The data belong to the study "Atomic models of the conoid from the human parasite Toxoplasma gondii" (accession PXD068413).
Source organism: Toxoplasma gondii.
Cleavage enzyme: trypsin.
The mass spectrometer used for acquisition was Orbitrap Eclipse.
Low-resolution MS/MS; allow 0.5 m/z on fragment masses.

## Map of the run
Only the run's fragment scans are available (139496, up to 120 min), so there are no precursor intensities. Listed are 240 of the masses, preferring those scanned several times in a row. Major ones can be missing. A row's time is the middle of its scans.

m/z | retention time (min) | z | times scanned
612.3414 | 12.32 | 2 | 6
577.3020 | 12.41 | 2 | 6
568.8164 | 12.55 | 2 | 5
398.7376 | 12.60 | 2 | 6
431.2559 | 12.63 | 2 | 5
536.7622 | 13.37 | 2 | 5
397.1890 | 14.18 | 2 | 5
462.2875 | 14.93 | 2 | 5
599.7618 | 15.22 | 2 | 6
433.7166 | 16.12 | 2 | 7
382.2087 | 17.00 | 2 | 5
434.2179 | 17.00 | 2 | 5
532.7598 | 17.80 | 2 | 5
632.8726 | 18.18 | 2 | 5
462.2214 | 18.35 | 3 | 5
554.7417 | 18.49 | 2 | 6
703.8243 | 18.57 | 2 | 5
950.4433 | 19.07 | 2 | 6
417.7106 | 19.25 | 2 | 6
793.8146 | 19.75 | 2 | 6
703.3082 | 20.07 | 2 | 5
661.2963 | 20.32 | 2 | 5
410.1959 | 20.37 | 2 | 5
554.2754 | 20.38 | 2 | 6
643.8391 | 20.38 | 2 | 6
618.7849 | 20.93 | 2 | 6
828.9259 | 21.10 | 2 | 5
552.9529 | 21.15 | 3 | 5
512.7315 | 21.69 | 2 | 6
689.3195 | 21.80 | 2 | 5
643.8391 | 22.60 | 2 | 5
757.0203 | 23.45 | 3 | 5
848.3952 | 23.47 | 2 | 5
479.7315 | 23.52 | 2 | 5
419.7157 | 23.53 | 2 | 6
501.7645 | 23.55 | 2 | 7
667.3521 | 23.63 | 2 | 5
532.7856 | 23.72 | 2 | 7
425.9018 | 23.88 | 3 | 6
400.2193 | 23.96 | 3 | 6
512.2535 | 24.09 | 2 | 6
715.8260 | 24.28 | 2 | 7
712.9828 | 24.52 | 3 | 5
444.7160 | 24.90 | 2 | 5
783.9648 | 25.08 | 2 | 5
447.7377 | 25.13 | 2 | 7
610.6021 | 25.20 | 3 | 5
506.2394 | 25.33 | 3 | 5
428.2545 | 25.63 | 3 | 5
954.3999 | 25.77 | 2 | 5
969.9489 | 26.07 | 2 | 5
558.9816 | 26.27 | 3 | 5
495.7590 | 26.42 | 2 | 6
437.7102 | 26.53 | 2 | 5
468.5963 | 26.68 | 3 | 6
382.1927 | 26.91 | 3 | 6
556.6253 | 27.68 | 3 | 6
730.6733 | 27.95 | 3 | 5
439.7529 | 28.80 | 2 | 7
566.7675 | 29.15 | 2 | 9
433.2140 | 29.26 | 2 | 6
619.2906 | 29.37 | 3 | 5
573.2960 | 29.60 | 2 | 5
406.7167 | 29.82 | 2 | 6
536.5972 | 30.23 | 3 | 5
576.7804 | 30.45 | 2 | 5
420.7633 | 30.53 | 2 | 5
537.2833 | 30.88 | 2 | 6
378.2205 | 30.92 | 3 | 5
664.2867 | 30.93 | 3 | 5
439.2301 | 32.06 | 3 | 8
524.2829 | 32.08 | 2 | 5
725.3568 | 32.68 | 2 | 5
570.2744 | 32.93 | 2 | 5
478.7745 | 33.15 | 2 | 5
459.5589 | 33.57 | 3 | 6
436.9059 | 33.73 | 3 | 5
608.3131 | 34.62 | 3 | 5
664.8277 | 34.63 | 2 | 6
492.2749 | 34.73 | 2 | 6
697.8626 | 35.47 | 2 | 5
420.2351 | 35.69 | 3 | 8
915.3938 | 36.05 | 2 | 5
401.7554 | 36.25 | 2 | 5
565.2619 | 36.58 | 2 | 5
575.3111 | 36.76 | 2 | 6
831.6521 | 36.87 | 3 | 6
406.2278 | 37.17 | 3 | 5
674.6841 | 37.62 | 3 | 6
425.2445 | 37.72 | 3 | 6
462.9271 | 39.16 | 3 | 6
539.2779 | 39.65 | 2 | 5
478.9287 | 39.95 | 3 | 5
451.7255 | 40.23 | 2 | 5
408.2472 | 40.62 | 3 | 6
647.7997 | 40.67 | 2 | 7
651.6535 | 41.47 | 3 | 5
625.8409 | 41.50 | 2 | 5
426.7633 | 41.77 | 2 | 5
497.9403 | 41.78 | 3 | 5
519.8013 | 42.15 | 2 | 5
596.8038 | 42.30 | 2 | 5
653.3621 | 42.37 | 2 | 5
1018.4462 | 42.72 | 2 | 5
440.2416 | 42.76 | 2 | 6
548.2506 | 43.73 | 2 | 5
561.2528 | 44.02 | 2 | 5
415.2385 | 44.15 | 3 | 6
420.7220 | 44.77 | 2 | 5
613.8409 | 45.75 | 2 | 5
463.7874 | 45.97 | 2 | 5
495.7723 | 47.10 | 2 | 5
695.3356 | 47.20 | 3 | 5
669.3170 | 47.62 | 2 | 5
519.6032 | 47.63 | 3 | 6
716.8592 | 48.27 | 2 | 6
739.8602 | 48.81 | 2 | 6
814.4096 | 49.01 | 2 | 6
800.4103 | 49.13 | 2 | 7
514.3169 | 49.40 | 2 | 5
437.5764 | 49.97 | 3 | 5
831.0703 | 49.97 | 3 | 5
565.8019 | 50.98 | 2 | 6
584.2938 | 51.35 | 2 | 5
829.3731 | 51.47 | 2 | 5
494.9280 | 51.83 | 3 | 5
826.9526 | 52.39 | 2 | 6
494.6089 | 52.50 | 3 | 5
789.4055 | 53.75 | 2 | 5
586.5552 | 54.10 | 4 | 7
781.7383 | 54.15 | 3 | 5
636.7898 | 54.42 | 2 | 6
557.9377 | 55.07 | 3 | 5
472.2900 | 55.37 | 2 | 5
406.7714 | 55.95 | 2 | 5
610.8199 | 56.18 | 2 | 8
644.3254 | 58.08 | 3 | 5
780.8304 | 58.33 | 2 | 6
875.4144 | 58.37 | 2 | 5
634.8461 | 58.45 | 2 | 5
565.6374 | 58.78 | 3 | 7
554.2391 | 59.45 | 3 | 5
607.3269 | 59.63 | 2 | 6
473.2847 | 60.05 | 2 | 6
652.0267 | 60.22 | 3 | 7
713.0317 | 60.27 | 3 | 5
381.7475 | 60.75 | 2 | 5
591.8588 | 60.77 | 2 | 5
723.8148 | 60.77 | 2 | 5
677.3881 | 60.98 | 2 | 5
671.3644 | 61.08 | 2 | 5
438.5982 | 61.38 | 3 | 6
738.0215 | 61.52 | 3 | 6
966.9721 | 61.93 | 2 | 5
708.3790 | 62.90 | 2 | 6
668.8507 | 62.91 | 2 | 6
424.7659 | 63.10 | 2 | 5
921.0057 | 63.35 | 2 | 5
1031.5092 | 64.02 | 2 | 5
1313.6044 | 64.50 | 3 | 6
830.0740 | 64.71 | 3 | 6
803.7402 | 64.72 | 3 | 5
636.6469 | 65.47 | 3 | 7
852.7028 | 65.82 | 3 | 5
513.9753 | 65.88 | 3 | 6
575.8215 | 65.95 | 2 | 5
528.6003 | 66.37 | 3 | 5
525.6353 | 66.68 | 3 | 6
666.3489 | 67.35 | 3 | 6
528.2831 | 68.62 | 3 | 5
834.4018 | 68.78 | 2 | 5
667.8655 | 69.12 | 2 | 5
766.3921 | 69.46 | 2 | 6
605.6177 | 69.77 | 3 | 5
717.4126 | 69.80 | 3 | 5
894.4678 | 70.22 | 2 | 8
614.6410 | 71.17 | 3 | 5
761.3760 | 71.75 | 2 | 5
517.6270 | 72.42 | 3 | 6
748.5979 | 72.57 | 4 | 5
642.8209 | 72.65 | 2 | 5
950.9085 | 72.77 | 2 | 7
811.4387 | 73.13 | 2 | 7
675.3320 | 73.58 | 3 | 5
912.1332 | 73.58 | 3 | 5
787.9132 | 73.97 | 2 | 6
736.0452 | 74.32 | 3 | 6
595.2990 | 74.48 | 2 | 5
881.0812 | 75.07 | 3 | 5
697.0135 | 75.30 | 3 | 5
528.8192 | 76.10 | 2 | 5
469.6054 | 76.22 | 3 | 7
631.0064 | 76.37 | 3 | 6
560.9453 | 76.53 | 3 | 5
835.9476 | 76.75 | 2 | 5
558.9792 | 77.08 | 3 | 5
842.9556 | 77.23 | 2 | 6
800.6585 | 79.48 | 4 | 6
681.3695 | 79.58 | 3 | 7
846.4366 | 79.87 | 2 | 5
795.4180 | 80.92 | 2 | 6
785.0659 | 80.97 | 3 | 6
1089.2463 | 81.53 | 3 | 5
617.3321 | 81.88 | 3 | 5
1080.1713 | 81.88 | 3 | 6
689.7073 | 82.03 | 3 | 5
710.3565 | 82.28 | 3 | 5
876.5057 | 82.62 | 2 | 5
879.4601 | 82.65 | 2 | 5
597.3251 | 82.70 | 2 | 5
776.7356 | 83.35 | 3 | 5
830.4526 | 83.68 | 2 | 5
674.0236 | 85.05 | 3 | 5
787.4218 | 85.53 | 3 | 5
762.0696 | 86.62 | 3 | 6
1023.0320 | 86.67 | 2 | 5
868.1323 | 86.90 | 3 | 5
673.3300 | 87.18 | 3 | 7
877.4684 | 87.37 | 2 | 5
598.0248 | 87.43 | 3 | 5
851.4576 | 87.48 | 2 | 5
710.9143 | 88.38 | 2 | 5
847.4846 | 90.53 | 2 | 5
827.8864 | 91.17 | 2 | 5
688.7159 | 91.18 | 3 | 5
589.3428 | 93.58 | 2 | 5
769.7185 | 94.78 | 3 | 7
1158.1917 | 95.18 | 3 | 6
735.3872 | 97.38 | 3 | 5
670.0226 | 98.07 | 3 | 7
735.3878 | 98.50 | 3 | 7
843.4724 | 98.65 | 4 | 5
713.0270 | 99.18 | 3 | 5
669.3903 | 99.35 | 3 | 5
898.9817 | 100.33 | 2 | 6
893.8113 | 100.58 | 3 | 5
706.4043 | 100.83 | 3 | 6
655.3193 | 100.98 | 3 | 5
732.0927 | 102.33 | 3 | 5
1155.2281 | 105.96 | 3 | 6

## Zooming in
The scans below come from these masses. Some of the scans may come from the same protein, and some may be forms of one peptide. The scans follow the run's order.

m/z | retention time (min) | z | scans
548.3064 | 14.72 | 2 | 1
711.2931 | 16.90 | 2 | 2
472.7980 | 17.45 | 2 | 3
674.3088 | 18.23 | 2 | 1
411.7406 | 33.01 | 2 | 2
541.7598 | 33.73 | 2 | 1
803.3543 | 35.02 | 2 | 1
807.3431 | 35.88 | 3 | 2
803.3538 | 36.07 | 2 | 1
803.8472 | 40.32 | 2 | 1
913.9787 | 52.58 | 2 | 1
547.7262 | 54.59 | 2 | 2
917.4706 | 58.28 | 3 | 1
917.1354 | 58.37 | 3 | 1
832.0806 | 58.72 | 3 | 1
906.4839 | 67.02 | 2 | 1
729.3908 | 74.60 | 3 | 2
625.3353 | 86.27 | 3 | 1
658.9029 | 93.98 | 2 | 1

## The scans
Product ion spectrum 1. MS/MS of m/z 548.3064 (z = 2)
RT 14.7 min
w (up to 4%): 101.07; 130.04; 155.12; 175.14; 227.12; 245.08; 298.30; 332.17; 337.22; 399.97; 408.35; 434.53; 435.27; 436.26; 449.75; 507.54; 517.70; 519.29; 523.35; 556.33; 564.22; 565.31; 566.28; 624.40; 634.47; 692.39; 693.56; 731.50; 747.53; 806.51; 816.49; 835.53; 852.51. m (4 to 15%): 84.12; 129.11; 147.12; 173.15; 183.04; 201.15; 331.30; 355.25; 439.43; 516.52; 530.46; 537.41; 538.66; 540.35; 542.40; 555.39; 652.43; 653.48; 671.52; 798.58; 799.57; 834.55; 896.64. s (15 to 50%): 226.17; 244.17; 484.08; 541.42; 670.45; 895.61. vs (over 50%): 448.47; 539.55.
Fragment ions:
y(1)-H2O+	129.11
y(1)+	147.12
a(2)+	173.15
b(2)+	201.15
y(2)-H2O+	226.17
y(2)+	244.17
y(3)+	331.30
y(7)++	399.97
b(4)-H2O+	408.35
y(8)++	448.47
y(9)++	484.08
b(5)-H2O+	537.41
precursor-H2O++	539.55
y(5)+	541.42
y(5)+ iso1	542.40
b(5)+	555.39
b(5)+ iso1	556.33
b(6)-H2O+	634.47
b(6)+	652.43
y(6)+	670.45
y(6)+ iso1	671.52
b(7)-H2O+	747.53
y(7)+	798.58
y(7)+ iso1	799.57
b(8)-H2O+	834.55
b(8)+	852.51
y(8)+	895.61
y(8)+ iso1	896.64
Rank 1: EAPKEPLSPK (firm)

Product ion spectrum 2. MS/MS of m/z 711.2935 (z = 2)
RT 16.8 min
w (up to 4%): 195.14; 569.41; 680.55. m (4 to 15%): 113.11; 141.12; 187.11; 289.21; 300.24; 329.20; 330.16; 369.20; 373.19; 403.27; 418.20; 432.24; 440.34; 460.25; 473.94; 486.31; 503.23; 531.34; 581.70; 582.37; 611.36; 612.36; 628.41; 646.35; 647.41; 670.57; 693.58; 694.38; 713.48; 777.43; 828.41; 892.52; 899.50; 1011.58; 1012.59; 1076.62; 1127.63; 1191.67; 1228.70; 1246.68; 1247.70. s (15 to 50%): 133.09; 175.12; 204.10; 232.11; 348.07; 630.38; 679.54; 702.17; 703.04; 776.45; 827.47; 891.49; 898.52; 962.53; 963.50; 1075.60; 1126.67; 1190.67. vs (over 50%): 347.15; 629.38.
Fragment ions:
a(1)+	133.09
y(1)+	175.12
a(2)+	204.10
b(2)+	232.11
y(2)+	289.21
b(3)-H2O+	329.20
b(3)-NH3+	330.16
b(3)+	347.15
y(3)+	403.27
a(4)+	432.24
b(4)+	460.25
a(5)+	503.23
b(5)+	531.34
y(5)-H2O+	611.36
y(5)-NH3+	612.36
b(6)-H2O+	628.41
y(5)+	629.38
y(5)+ iso1	630.38
b(6)+	646.35
precursor-H2O++	702.17
y(6)+	776.45
y(6)+ iso1	777.43
y(7)+	891.49
y(7)+ iso1	892.52
y(8)+	962.53
y(8)+ iso1	963.50
y(9)+	1075.60
y(9)+ iso1	1076.62
y(10)+	1190.67
y(10)+ iso1	1191.67
Rank 1: C(cam)ADLADM(ox)PENNR (firm)

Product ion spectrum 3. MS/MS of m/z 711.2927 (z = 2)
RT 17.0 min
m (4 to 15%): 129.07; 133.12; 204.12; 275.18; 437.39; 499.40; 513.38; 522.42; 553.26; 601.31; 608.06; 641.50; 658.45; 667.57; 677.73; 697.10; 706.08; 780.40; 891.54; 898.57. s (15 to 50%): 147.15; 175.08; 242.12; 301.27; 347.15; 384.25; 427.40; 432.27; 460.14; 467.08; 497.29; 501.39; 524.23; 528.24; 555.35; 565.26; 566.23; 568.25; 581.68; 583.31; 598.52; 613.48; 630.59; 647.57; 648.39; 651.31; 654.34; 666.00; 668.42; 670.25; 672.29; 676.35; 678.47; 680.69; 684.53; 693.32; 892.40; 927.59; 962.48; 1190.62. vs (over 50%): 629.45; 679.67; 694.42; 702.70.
Same precursor as scan 2 and at about the same time. The peaks in common include scan 2's b(3)+, b(4)+, y(1)+, y(5)+, y(7)+, y(8)+ and y(10)+.
Fragment ions:
a(1)+	133.12
y(1)+	175.08
a(2)+	204.12
b(3)+	347.15
a(4)+	432.27
b(4)+	460.14
b(5)-H2O+	513.38
y(5)+	629.45
precursor-H2O++	702.70
y(7)+	891.54
y(8)+	962.48
y(10)+	1190.62
Rank 1: C(cam)ADLADM(ox)PENNR (good)

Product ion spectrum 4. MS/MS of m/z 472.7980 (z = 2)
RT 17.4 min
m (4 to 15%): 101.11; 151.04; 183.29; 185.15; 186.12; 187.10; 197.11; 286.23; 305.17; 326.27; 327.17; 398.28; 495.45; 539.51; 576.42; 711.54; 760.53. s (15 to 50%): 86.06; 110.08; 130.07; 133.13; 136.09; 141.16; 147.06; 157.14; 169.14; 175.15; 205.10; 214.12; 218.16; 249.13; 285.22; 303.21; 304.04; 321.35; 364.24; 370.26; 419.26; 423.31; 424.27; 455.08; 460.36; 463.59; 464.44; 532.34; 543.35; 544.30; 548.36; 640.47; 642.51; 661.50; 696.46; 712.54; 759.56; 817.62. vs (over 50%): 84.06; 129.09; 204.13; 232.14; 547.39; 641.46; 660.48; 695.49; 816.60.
Fragment ions:
a(1)+	101.11
y(1)-H2O+	129.09
y(1)+	147.06
b(2)-NH3+	169.14
b(3)+	285.22
y(6)+	532.34
b(7)+	640.47
y(7)+	660.48
y(7)+ iso1	661.50
b(8)+	711.54
y(8)+	759.56
y(8)+ iso1	760.53
y(9)+	816.60
y(9)+ iso1	817.62
Rank 1: KGVKAVGASK (good)

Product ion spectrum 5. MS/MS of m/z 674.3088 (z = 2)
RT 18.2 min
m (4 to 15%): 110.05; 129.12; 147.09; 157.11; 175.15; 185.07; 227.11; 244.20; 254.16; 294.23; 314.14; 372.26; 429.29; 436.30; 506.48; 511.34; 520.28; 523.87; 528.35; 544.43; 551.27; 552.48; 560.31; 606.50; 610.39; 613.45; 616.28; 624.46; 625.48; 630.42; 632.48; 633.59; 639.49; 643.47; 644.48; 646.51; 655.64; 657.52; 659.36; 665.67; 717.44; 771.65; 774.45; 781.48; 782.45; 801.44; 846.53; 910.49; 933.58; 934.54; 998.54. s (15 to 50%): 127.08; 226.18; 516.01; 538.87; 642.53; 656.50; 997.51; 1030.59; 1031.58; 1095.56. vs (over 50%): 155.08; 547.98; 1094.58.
Fragment ions:
a(2)+	127.08
y(1)-H2O+	129.12
y(1)+	147.09
b(2)+	155.08
a(3)+	226.18
b(3)+	254.16
y(2)+	294.23
y(4)+	436.30
y(10)-H2O++	538.87
y(10)++	547.98
y(5)+	551.27
precursor-H2O++	665.67
y(7)+	781.48
y(7)+ iso1	782.45
y(8)+	910.49
y(9)+	997.51
y(9)+ iso1	998.54
y(10)+	1094.58
y(10)+ iso1	1095.56
Rank 1: GPVPSETEDAAM(ox)K (firm)

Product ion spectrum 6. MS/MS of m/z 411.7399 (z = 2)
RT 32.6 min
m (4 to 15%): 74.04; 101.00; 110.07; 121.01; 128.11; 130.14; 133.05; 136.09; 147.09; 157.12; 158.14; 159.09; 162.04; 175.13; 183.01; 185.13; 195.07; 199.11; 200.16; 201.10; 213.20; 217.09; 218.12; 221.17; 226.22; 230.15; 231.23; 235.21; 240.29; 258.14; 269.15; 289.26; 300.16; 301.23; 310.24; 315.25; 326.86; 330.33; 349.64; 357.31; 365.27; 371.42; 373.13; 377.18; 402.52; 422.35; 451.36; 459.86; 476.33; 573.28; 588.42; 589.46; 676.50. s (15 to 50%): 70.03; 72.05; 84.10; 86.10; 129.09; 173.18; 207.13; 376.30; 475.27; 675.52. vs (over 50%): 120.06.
Fragment ions:
imm. V	72.05
imm. L/I	86.10
y(1)-H2O+	129.09
y(1)+	147.09
y(2)-H2O+	200.16
y(2)-NH3+	201.10
a(2)+	207.13
b(2)-H2O+	217.09
y(2)+	218.12
b(2)+	235.21
y(3)+	289.26
b(3)-H2O+	330.33
y(4)+	376.30
y(4)+ iso1	377.18
y(5)+	475.27
y(6)+	588.42
y(7)+	675.52
Rank 1: FSIVSAAK (firm)

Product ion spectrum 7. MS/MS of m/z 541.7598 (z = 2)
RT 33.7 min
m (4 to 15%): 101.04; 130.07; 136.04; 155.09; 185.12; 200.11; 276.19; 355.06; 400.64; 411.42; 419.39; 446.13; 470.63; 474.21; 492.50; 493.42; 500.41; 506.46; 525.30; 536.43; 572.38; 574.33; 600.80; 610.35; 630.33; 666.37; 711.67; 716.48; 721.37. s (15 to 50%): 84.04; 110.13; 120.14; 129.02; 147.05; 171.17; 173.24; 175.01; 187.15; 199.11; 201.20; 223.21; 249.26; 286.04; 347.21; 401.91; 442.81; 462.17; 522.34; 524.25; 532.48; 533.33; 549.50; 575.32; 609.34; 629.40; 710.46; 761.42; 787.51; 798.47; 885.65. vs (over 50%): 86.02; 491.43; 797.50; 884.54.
Fragment ions:
imm. L/I	86.02
imm. F	120.14
b(2)-H2O+	155.09
b(2)+	173.24
y(1)+	175.01
y(2)+	276.19
b(3)+	286.04
y(3)+	347.21
y(4)+	462.17
b(5)+	474.21
y(5)+	609.34
y(5)+ iso1	610.35
y(6)+	710.46
y(7)+	797.50
y(7)+ iso1	798.47
Rank 1: GDLSTFDATR (firm)

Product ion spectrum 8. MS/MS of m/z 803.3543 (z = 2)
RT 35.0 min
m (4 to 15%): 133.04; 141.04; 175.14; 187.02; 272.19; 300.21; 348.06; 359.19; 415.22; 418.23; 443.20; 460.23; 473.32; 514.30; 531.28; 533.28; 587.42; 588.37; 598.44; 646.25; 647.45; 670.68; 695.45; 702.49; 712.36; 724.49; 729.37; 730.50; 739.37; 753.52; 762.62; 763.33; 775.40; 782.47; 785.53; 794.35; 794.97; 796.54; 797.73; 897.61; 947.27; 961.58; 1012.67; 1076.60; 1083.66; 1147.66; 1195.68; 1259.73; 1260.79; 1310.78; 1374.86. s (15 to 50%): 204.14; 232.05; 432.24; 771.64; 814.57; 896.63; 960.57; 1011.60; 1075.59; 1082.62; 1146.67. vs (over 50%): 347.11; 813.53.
Relative to scan 2, this peptide measures about 184.12 Da heavier. The peaks in common include that scan's b(2)+, b(3)+, b(4)+, b(5)+ and b(6)+. Moved by the same mass: that scan's y(1)+ to 359.19 (y(3)+ here), y(2)+ to 473.32 (y(4)+ here), y(3)+ to 587.42 (y(5)+ here), y(5)+ to 813.53 (y(7)+ here), y(6)+ to 960.57 (y(8)+ here).
Fragment ions:
a(1)+	133.04
a(2)+	204.14
b(2)+	232.05
b(3)+	347.11
y(3)+	359.19
a(4)+	432.24
b(4)-NH3+	443.20
b(4)+	460.23
y(4)+	473.32
b(5)+	531.28
y(5)+	587.42
y(5)+ iso1	588.37
b(6)+	646.25
b(12)++	702.49
b(7)-H2O+	775.40
precursor-H2O++	794.35
y(7)-NH3+	796.54
y(7)+	813.53
y(7)+ iso1	814.57
y(8)+	960.57
y(8)+ iso1	961.58
y(9)+	1075.59
y(9)+ iso1	1076.60
y(10)+	1146.67
y(10)+ iso1	1147.66
y(11)+	1259.73
y(11)+ iso1	1260.79
y(12)+	1374.86
Rank 1: C(cam)ADLADM(ox)PENNRLA (firm)

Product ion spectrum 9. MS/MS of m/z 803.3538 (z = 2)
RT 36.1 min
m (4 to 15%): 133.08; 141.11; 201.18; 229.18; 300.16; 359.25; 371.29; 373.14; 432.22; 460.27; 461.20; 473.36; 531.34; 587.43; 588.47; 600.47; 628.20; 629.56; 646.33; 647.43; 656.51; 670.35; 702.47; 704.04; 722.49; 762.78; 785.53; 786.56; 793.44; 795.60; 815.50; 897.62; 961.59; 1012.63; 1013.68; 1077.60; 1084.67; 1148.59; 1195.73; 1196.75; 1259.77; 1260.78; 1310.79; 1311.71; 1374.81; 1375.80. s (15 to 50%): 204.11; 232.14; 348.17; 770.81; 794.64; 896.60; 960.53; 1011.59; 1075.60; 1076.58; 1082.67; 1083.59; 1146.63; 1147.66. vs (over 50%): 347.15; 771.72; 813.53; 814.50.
The same precursor as scan 8. The peaks in common include scan 8's y(4)+, y(5)+, y(7)+, y(8)+, y(9)+, y(10)+, y(11)+ and y(12)+.
Fragment ions:
a(1)+	133.08
a(2)+	204.11
b(2)+	232.14
b(3)+	347.15
y(3)+	359.25
a(4)+	432.22
b(4)+	460.27
y(4)+	473.36
b(5)+	531.34
y(5)+	587.43
b(6)-H2O+	628.20
b(6)+	646.33
b(12)++	702.47
b(7)+	793.44
precursor-H2O++	794.64
y(7)+	813.53
y(7)+ iso1	814.50
y(8)+	960.53
y(8)+ iso1	961.59
y(9)+	1075.60
y(9)+ iso1	1076.58
y(10)+	1146.63
y(10)+ iso1	1147.66
y(11)+	1259.77
y(11)+ iso1	1260.78
y(12)+	1374.81
Rank 1: C(cam)ADLADM(ox)PENNRLA (firm)

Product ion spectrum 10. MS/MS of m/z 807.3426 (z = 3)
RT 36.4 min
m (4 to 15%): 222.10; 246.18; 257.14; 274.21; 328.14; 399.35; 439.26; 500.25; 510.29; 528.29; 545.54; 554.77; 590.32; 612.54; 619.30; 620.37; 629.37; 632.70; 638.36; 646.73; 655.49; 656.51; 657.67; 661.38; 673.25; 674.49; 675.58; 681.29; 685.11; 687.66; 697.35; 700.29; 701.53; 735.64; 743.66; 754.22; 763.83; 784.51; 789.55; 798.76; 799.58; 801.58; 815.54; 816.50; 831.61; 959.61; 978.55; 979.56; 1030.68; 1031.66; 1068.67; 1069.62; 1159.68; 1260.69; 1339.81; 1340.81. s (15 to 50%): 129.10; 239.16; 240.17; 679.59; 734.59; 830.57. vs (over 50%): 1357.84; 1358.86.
Fragment ions: no assignments
Rank 1: not identified

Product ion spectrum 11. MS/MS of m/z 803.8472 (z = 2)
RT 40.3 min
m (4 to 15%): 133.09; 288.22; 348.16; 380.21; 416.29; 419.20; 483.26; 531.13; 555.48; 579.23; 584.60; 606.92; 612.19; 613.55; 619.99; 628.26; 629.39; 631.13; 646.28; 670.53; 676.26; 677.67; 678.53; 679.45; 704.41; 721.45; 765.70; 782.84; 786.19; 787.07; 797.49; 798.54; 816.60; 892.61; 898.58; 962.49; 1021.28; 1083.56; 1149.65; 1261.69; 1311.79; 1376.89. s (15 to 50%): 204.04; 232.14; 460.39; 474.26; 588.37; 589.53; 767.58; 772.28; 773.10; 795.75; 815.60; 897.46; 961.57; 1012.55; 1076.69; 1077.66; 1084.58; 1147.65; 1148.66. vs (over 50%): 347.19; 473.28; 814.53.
Compared with scan 8, this peptide measures about 0.99 Da heavier. Shared peaks include that scan's b(2)+, b(3)+, b(4)+, b(6)+ and y(4)+.
Fragment ions:
a(1)+	133.09
b(2)+	232.14
b(3)+	347.19
b(4)+	460.39
y(4)+	473.28
y(4)+ iso1	474.26
y(5)+	588.37
b(6)-H2O+	628.26
y(11)++	631.13
b(6)+	646.28
y(7)-NH3+	797.49
y(7)+	814.53
y(7)+ iso1	815.60
y(8)+	961.57
y(8)+ iso1	962.49
y(9)+	1076.69
y(9)+ iso1	1077.66
y(10)+	1147.65
Rank 1: C(cam)ADLADM(ox)PEN(deam)NRLA (good); else C(cam)ADLADM(ox)PENN(deam)RLA (speculative)
These differ only in where the modification sits.

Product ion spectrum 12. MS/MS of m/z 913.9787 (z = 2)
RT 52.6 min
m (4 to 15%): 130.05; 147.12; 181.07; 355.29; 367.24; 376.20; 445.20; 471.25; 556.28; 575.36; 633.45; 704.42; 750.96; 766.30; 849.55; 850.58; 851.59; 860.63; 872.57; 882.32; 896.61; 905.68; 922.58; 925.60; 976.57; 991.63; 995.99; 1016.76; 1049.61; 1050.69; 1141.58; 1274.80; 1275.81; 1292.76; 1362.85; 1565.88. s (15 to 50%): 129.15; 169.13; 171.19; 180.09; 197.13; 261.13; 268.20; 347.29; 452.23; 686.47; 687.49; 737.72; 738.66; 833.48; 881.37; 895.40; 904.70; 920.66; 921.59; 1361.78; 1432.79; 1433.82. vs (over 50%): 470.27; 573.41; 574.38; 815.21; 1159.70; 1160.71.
Fragment ions:
y(1)-H2O+	129.15
y(1)+	147.12
a(2)+	171.19
a(3)+	268.20
y(4)+	376.20
y(7)+	633.45
y(8)-H2O+	686.47
y(8)+	704.42
y(18)++	815.21
y(9)+	833.48
y(10)+	904.70
y(10)+ iso1	905.68
b(11)-H2O+	976.57
y(11)+	991.63
y(13)+	1159.70
y(13)+ iso1	1160.71
y(14)+	1274.80
y(14)+ iso1	1275.81
y(15)+	1361.78
y(15)+ iso1	1362.85
y(16)+	1432.79
Rank 1: VVPVASDPASAEASGLSAAK (firm)

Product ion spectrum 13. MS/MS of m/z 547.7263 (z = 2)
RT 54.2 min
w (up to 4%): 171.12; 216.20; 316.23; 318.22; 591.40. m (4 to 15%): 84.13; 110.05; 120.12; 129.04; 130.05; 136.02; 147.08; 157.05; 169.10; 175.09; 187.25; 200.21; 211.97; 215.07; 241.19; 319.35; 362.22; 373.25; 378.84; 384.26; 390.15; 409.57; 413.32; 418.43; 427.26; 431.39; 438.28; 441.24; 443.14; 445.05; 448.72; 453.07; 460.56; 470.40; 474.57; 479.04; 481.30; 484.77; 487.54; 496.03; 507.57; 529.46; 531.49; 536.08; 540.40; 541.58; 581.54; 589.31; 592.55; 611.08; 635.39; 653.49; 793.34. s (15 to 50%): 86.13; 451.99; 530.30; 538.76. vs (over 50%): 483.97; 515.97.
Fragment ions: no assignments
Rank 1: not identified

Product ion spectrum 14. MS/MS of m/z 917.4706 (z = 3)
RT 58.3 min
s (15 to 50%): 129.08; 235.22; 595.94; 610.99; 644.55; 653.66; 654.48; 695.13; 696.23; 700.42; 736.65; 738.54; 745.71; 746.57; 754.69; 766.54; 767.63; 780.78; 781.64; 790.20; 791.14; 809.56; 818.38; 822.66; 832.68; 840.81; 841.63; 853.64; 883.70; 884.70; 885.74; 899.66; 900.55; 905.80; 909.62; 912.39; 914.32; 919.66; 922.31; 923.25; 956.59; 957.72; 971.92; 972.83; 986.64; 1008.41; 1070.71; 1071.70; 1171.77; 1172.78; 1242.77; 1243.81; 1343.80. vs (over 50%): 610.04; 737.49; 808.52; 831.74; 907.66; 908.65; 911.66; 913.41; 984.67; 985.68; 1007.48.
Fragment ions:
b(2)++ or y(1)-H2O+	129.08
b(11)++	610.04
b(12)-H2O++	644.55
b(12)++	653.66
y(20)+++	700.42
y(7)+	737.49
y(7)+ iso1	738.54
b(14)++	754.69
b(7)+ or y(15)++	766.54
b(15)++	790.20
y(8)+	808.52
y(8)+ iso1	809.56
b(16)++	840.81
y(17)++	883.70
y(9)+	907.66
b(17)++	922.31
a(9)+	956.59
b(18)++	971.92
b(9)+	984.67
b(9)+ iso1	985.68
b(19)++	1007.48
y(10)+	1070.71
y(10)+ iso1	1071.70
y(11)+	1171.77
y(11)+ iso1	1172.78
y(12)+	1242.77
y(12)+ iso1	1243.81
y(13)+	1343.80
Rank 1: VRVPAQDFAPHSTTATYVAPSTSFAK at M+1 (good)

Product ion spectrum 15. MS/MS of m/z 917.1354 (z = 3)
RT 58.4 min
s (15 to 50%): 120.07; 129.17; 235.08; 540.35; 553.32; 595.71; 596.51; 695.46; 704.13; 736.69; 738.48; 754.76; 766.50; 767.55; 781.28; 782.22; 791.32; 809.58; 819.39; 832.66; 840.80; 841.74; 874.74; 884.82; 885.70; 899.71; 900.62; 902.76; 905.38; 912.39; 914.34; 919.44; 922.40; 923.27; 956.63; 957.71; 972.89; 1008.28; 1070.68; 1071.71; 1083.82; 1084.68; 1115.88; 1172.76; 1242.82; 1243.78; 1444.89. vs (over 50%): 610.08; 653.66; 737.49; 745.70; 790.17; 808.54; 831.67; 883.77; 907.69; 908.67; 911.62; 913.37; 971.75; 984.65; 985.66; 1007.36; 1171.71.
Fragment ions:
imm. F	120.07
y(5)+	553.32
b(11)++	610.08
b(12)++	653.66
b(13)++	704.13
y(7)+	737.49
y(7)+ iso1	738.48
b(14)++	754.76
b(7)+ or y(15)++	766.50
b(15)++	790.17
y(8)+	808.54
y(8)+ iso1	809.58
b(16)++	840.80
y(17)-H2O++	874.74
y(17)++	883.77
y(9)+	907.69
precursor-H2O+++	911.62
y(18)++	919.44
b(17)++	922.40
a(9)+	956.63
b(18)++	971.75
b(9)+	984.65
b(9)+ iso1	985.66
b(19)++	1007.36
y(10)+	1070.68
y(11)+	1171.71
y(11)+ iso1	1172.76
y(12)+	1242.82
y(12)+ iso1	1243.78
y(14)+	1444.89
Rank 1: VRVPAQDFAPHSTTATYVAPSTSFAK (firm)

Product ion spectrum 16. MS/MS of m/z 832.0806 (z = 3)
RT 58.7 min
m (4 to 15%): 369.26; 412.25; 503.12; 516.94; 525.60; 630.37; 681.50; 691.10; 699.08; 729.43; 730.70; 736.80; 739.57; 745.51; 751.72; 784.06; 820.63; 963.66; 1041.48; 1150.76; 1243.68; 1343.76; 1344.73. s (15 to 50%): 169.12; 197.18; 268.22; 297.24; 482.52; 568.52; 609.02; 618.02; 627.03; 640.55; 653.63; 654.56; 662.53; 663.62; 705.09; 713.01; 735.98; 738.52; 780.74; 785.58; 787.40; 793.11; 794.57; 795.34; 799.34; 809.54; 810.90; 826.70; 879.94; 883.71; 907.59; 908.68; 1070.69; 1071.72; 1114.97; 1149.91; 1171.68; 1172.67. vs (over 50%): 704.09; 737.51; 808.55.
Compared with scan 15, this peptide measures about 255.16 Da lighter. The peaks in common include that scan's y(7)+, y(8)+, y(9)+, y(10)+, y(11)+ and y(17)++. Moved by the same mass, divided by the ion's charge: that scan's b(9)+ to 729.43 (b(7)+ here), b(11)++ to 482.52 (b(9)++ here), b(14)++ to 627.03 (b(12)++ here), b(15)++ to 662.53 (b(13)++ here), b(16)++ to 713.01 (b(14)++ here).
Fragment ions:
b(2)+	197.18
b(3)+	268.22
y(7)++	369.26
b(9)++	482.52
b(12)-H2O++	618.02
b(12)++	627.03
b(13)-H2O++	653.63
b(13)++	662.53
y(13)-H2O++	663.62
b(14)-H2O++	704.09
b(14)++	713.01
b(7)+	729.43
y(7)+	737.51
y(7)+ iso1	738.52
b(15)-H2O++	785.58
b(15)++	794.57
y(23)+++	799.34
y(8)+	808.55
y(8)+ iso1	809.54
y(17)++	883.71
y(9)+	907.59
y(9)+ iso1	908.68
b(9)+	963.66
y(10)+	1070.69
y(22)++	1149.91
y(11)+	1171.68
y(11)+ iso1	1172.67
y(13)+	1343.76
y(13)+ iso1	1344.73
Rank 1: VPAQDFAPHSTTATYVAPSTSFAK (firm)

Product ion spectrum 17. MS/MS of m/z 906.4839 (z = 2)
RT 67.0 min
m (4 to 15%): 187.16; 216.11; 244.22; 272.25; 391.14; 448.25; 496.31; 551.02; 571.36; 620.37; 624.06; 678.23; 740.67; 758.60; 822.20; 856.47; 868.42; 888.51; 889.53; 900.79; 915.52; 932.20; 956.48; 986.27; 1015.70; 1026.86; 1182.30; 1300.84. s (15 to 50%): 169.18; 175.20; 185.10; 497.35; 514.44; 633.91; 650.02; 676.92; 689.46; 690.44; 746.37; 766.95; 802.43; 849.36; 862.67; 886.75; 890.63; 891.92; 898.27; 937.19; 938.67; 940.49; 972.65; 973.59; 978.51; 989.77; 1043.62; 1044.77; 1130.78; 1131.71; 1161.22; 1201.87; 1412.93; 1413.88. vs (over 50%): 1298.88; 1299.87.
Fragment ions:
y(1)+	175.20
b(2)+	185.10
a(3)+	244.22
b(3)+	272.25
y(4)+	448.25
b(5)-H2O+	496.31
b(5)-NH3+	497.35
b(5)+	514.44
y(13)++	650.02
y(6)+	689.46
y(6)+ iso1	690.44
y(7)+	802.43
y(8)+	915.52
y(9)+	972.65
y(9)+ iso1	973.59
y(10)+	1043.62
y(10)+ iso1	1044.77
y(11)+	1130.78
y(12)+	1201.87
y(13)+	1298.88
y(13)+ iso1	1299.87
y(14)+	1412.93
Rank 1: LASQNPASAGLLQLSADR (firm)

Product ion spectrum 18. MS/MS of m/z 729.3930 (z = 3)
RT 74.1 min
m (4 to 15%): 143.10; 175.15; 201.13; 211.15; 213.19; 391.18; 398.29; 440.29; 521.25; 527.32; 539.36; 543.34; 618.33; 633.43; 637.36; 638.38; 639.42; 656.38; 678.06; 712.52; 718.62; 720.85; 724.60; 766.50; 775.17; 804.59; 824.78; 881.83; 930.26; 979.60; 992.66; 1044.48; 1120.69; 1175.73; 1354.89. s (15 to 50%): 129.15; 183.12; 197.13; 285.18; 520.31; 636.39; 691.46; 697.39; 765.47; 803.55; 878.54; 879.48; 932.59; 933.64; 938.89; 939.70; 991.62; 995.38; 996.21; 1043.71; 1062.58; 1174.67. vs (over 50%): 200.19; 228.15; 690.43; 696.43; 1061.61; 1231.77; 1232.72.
Fragment ions: no assignments
Rank 1: no peptide assigned

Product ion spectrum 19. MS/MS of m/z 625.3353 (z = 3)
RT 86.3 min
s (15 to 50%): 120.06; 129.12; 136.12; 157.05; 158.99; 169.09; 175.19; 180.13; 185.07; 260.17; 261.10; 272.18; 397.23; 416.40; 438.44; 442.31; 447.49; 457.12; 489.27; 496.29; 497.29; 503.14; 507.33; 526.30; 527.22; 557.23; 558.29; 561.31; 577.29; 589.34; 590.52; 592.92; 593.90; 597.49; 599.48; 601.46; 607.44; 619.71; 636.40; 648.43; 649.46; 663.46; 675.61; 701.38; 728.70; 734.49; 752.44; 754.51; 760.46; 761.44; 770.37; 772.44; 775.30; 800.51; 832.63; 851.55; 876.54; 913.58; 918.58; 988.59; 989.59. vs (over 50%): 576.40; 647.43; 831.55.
Fragment ions:
imm. F	120.06
y(1)+	175.19
y(9)++	416.40
y(5)+	507.33
y(6)-NH3+	589.34
b(14)-H2O++	597.49
precursor-H2O+++	619.71
y(7)+	663.46
b(16)-H2O++	675.61
y(8)+	734.49
b(9)-H2O+	754.51
b(9)+	772.44
y(9)+	831.55
y(9)+ iso1	832.63
y(19)++	851.55
y(10)+	918.58
Rank 1: TAGFLGAPGLASPAGVFGGAR (firm)

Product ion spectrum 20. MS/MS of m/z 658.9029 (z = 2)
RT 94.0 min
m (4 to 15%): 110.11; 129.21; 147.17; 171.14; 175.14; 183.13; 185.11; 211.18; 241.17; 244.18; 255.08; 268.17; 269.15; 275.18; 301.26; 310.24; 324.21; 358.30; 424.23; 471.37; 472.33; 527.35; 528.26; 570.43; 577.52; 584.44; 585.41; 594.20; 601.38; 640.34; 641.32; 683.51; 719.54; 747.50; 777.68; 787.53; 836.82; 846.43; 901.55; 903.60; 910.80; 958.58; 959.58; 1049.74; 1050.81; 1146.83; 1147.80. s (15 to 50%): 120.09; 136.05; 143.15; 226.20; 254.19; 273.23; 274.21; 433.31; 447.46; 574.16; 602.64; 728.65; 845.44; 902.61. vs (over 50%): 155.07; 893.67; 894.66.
Fragment ions:
imm. F	120.09
y(1)-H2O+	129.21
imm. Y	136.05
a(2)+	143.15
y(1)+	147.17
b(2)+	171.14
b(3)+	268.17
y(2)+	310.24
b(5)+	424.23
y(7)++	447.46
y(4)+	570.43
y(10)++	574.16
y(5)+	683.51
a(8)+	719.54
b(8)+	747.50
y(7)+	893.67
y(9)+	1049.74
y(10)+	1146.83
y(10)+ iso1	1147.80
Rank 1: AVPGVPLIFLYK (firm)

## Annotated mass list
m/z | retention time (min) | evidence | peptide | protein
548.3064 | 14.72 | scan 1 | EAPKEPLSPK | Transmembrane protein (A0A125YJC5)
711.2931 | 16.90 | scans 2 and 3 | C(cam)ADLADM(ox)PENNR | Transmembrane protein (A0A125YJC5)
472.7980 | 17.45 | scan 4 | KGVKAVGASK | Alpha-tubulin suppressor protein (S8F255)
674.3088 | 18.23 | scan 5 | GPVPSETEDAAM(ox)K | Carrier superfamily protein (A0A125YMI5)
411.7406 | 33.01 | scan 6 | FSIVSAAK | Carrier superfamily protein (A0A125YMI5)
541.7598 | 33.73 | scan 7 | GDLSTFDATR | Alpha-tubulin suppressor protein (S8F255)
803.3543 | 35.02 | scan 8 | C(cam)ADLADM(ox)PENNRLA | Transmembrane protein (A0A125YJC5)
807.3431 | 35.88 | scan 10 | unknown | -
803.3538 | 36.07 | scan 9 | C(cam)ADLADM(ox)PENNRLA | Transmembrane protein (A0A125YJC5)
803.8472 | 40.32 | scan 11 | C(cam)ADLADM(ox)PEN(deam)NRLA (site uncertain) | Transmembrane protein (A0A125YJC5)
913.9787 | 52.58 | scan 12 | VVPVASDPASAEASGLSAAK | Alpha-tubulin suppressor protein (S8F255)
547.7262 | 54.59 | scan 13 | unknown | -
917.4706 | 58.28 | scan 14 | VRVPAQDFAPHSTTATYVAPSTSFAK at M+1 | Uncharacterized protein (A0A125YFD7)
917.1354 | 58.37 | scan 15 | VRVPAQDFAPHSTTATYVAPSTSFAK | Uncharacterized protein (A0A125YFD7)
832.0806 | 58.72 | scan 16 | VPAQDFAPHSTTATYVAPSTSFAK | Uncharacterized protein (A0A125YFD7)
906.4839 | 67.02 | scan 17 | LASQNPASAGLLQLSADR | Alpha-tubulin suppressor protein (S8F255)
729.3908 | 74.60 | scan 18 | unknown | -
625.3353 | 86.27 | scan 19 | TAGFLGAPGLASPAGVFGGAR | Cleavage and polyadenylation specificity factor subunit 2 (S8FZG0)
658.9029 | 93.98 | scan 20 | AVPGVPLIFLYK | U3 snoRNP, related protein (S8F3R9)

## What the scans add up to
- Scans 1, 2, 3, 8, 9 and 11: 3 peptides of Transmembrane protein (TGME49_277920, A0A125YJC5). These scans cover residues 48-57 and 77-90 of its 90 residues.
- Scans 4, 7, 12 and 17: 4 peptides of Alpha-tubulin suppressor protein (TGME49_267450, S8F255). These scans cover residues 299-318, 420-437, 583-592 and 777-786 of its 989 residues.
- Scans 5 and 6: 2 peptides of Carrier superfamily protein (TGME49_277090, A0A125YMI5). These scans cover residues 508-515 and 569-581 of its 885 residues.
- Scans 14, 15 and 16: 2 peptides of Uncharacterized protein (TGME49_305930, A0A125YFD7). These scans cover residues 14-39 of its 234 residues.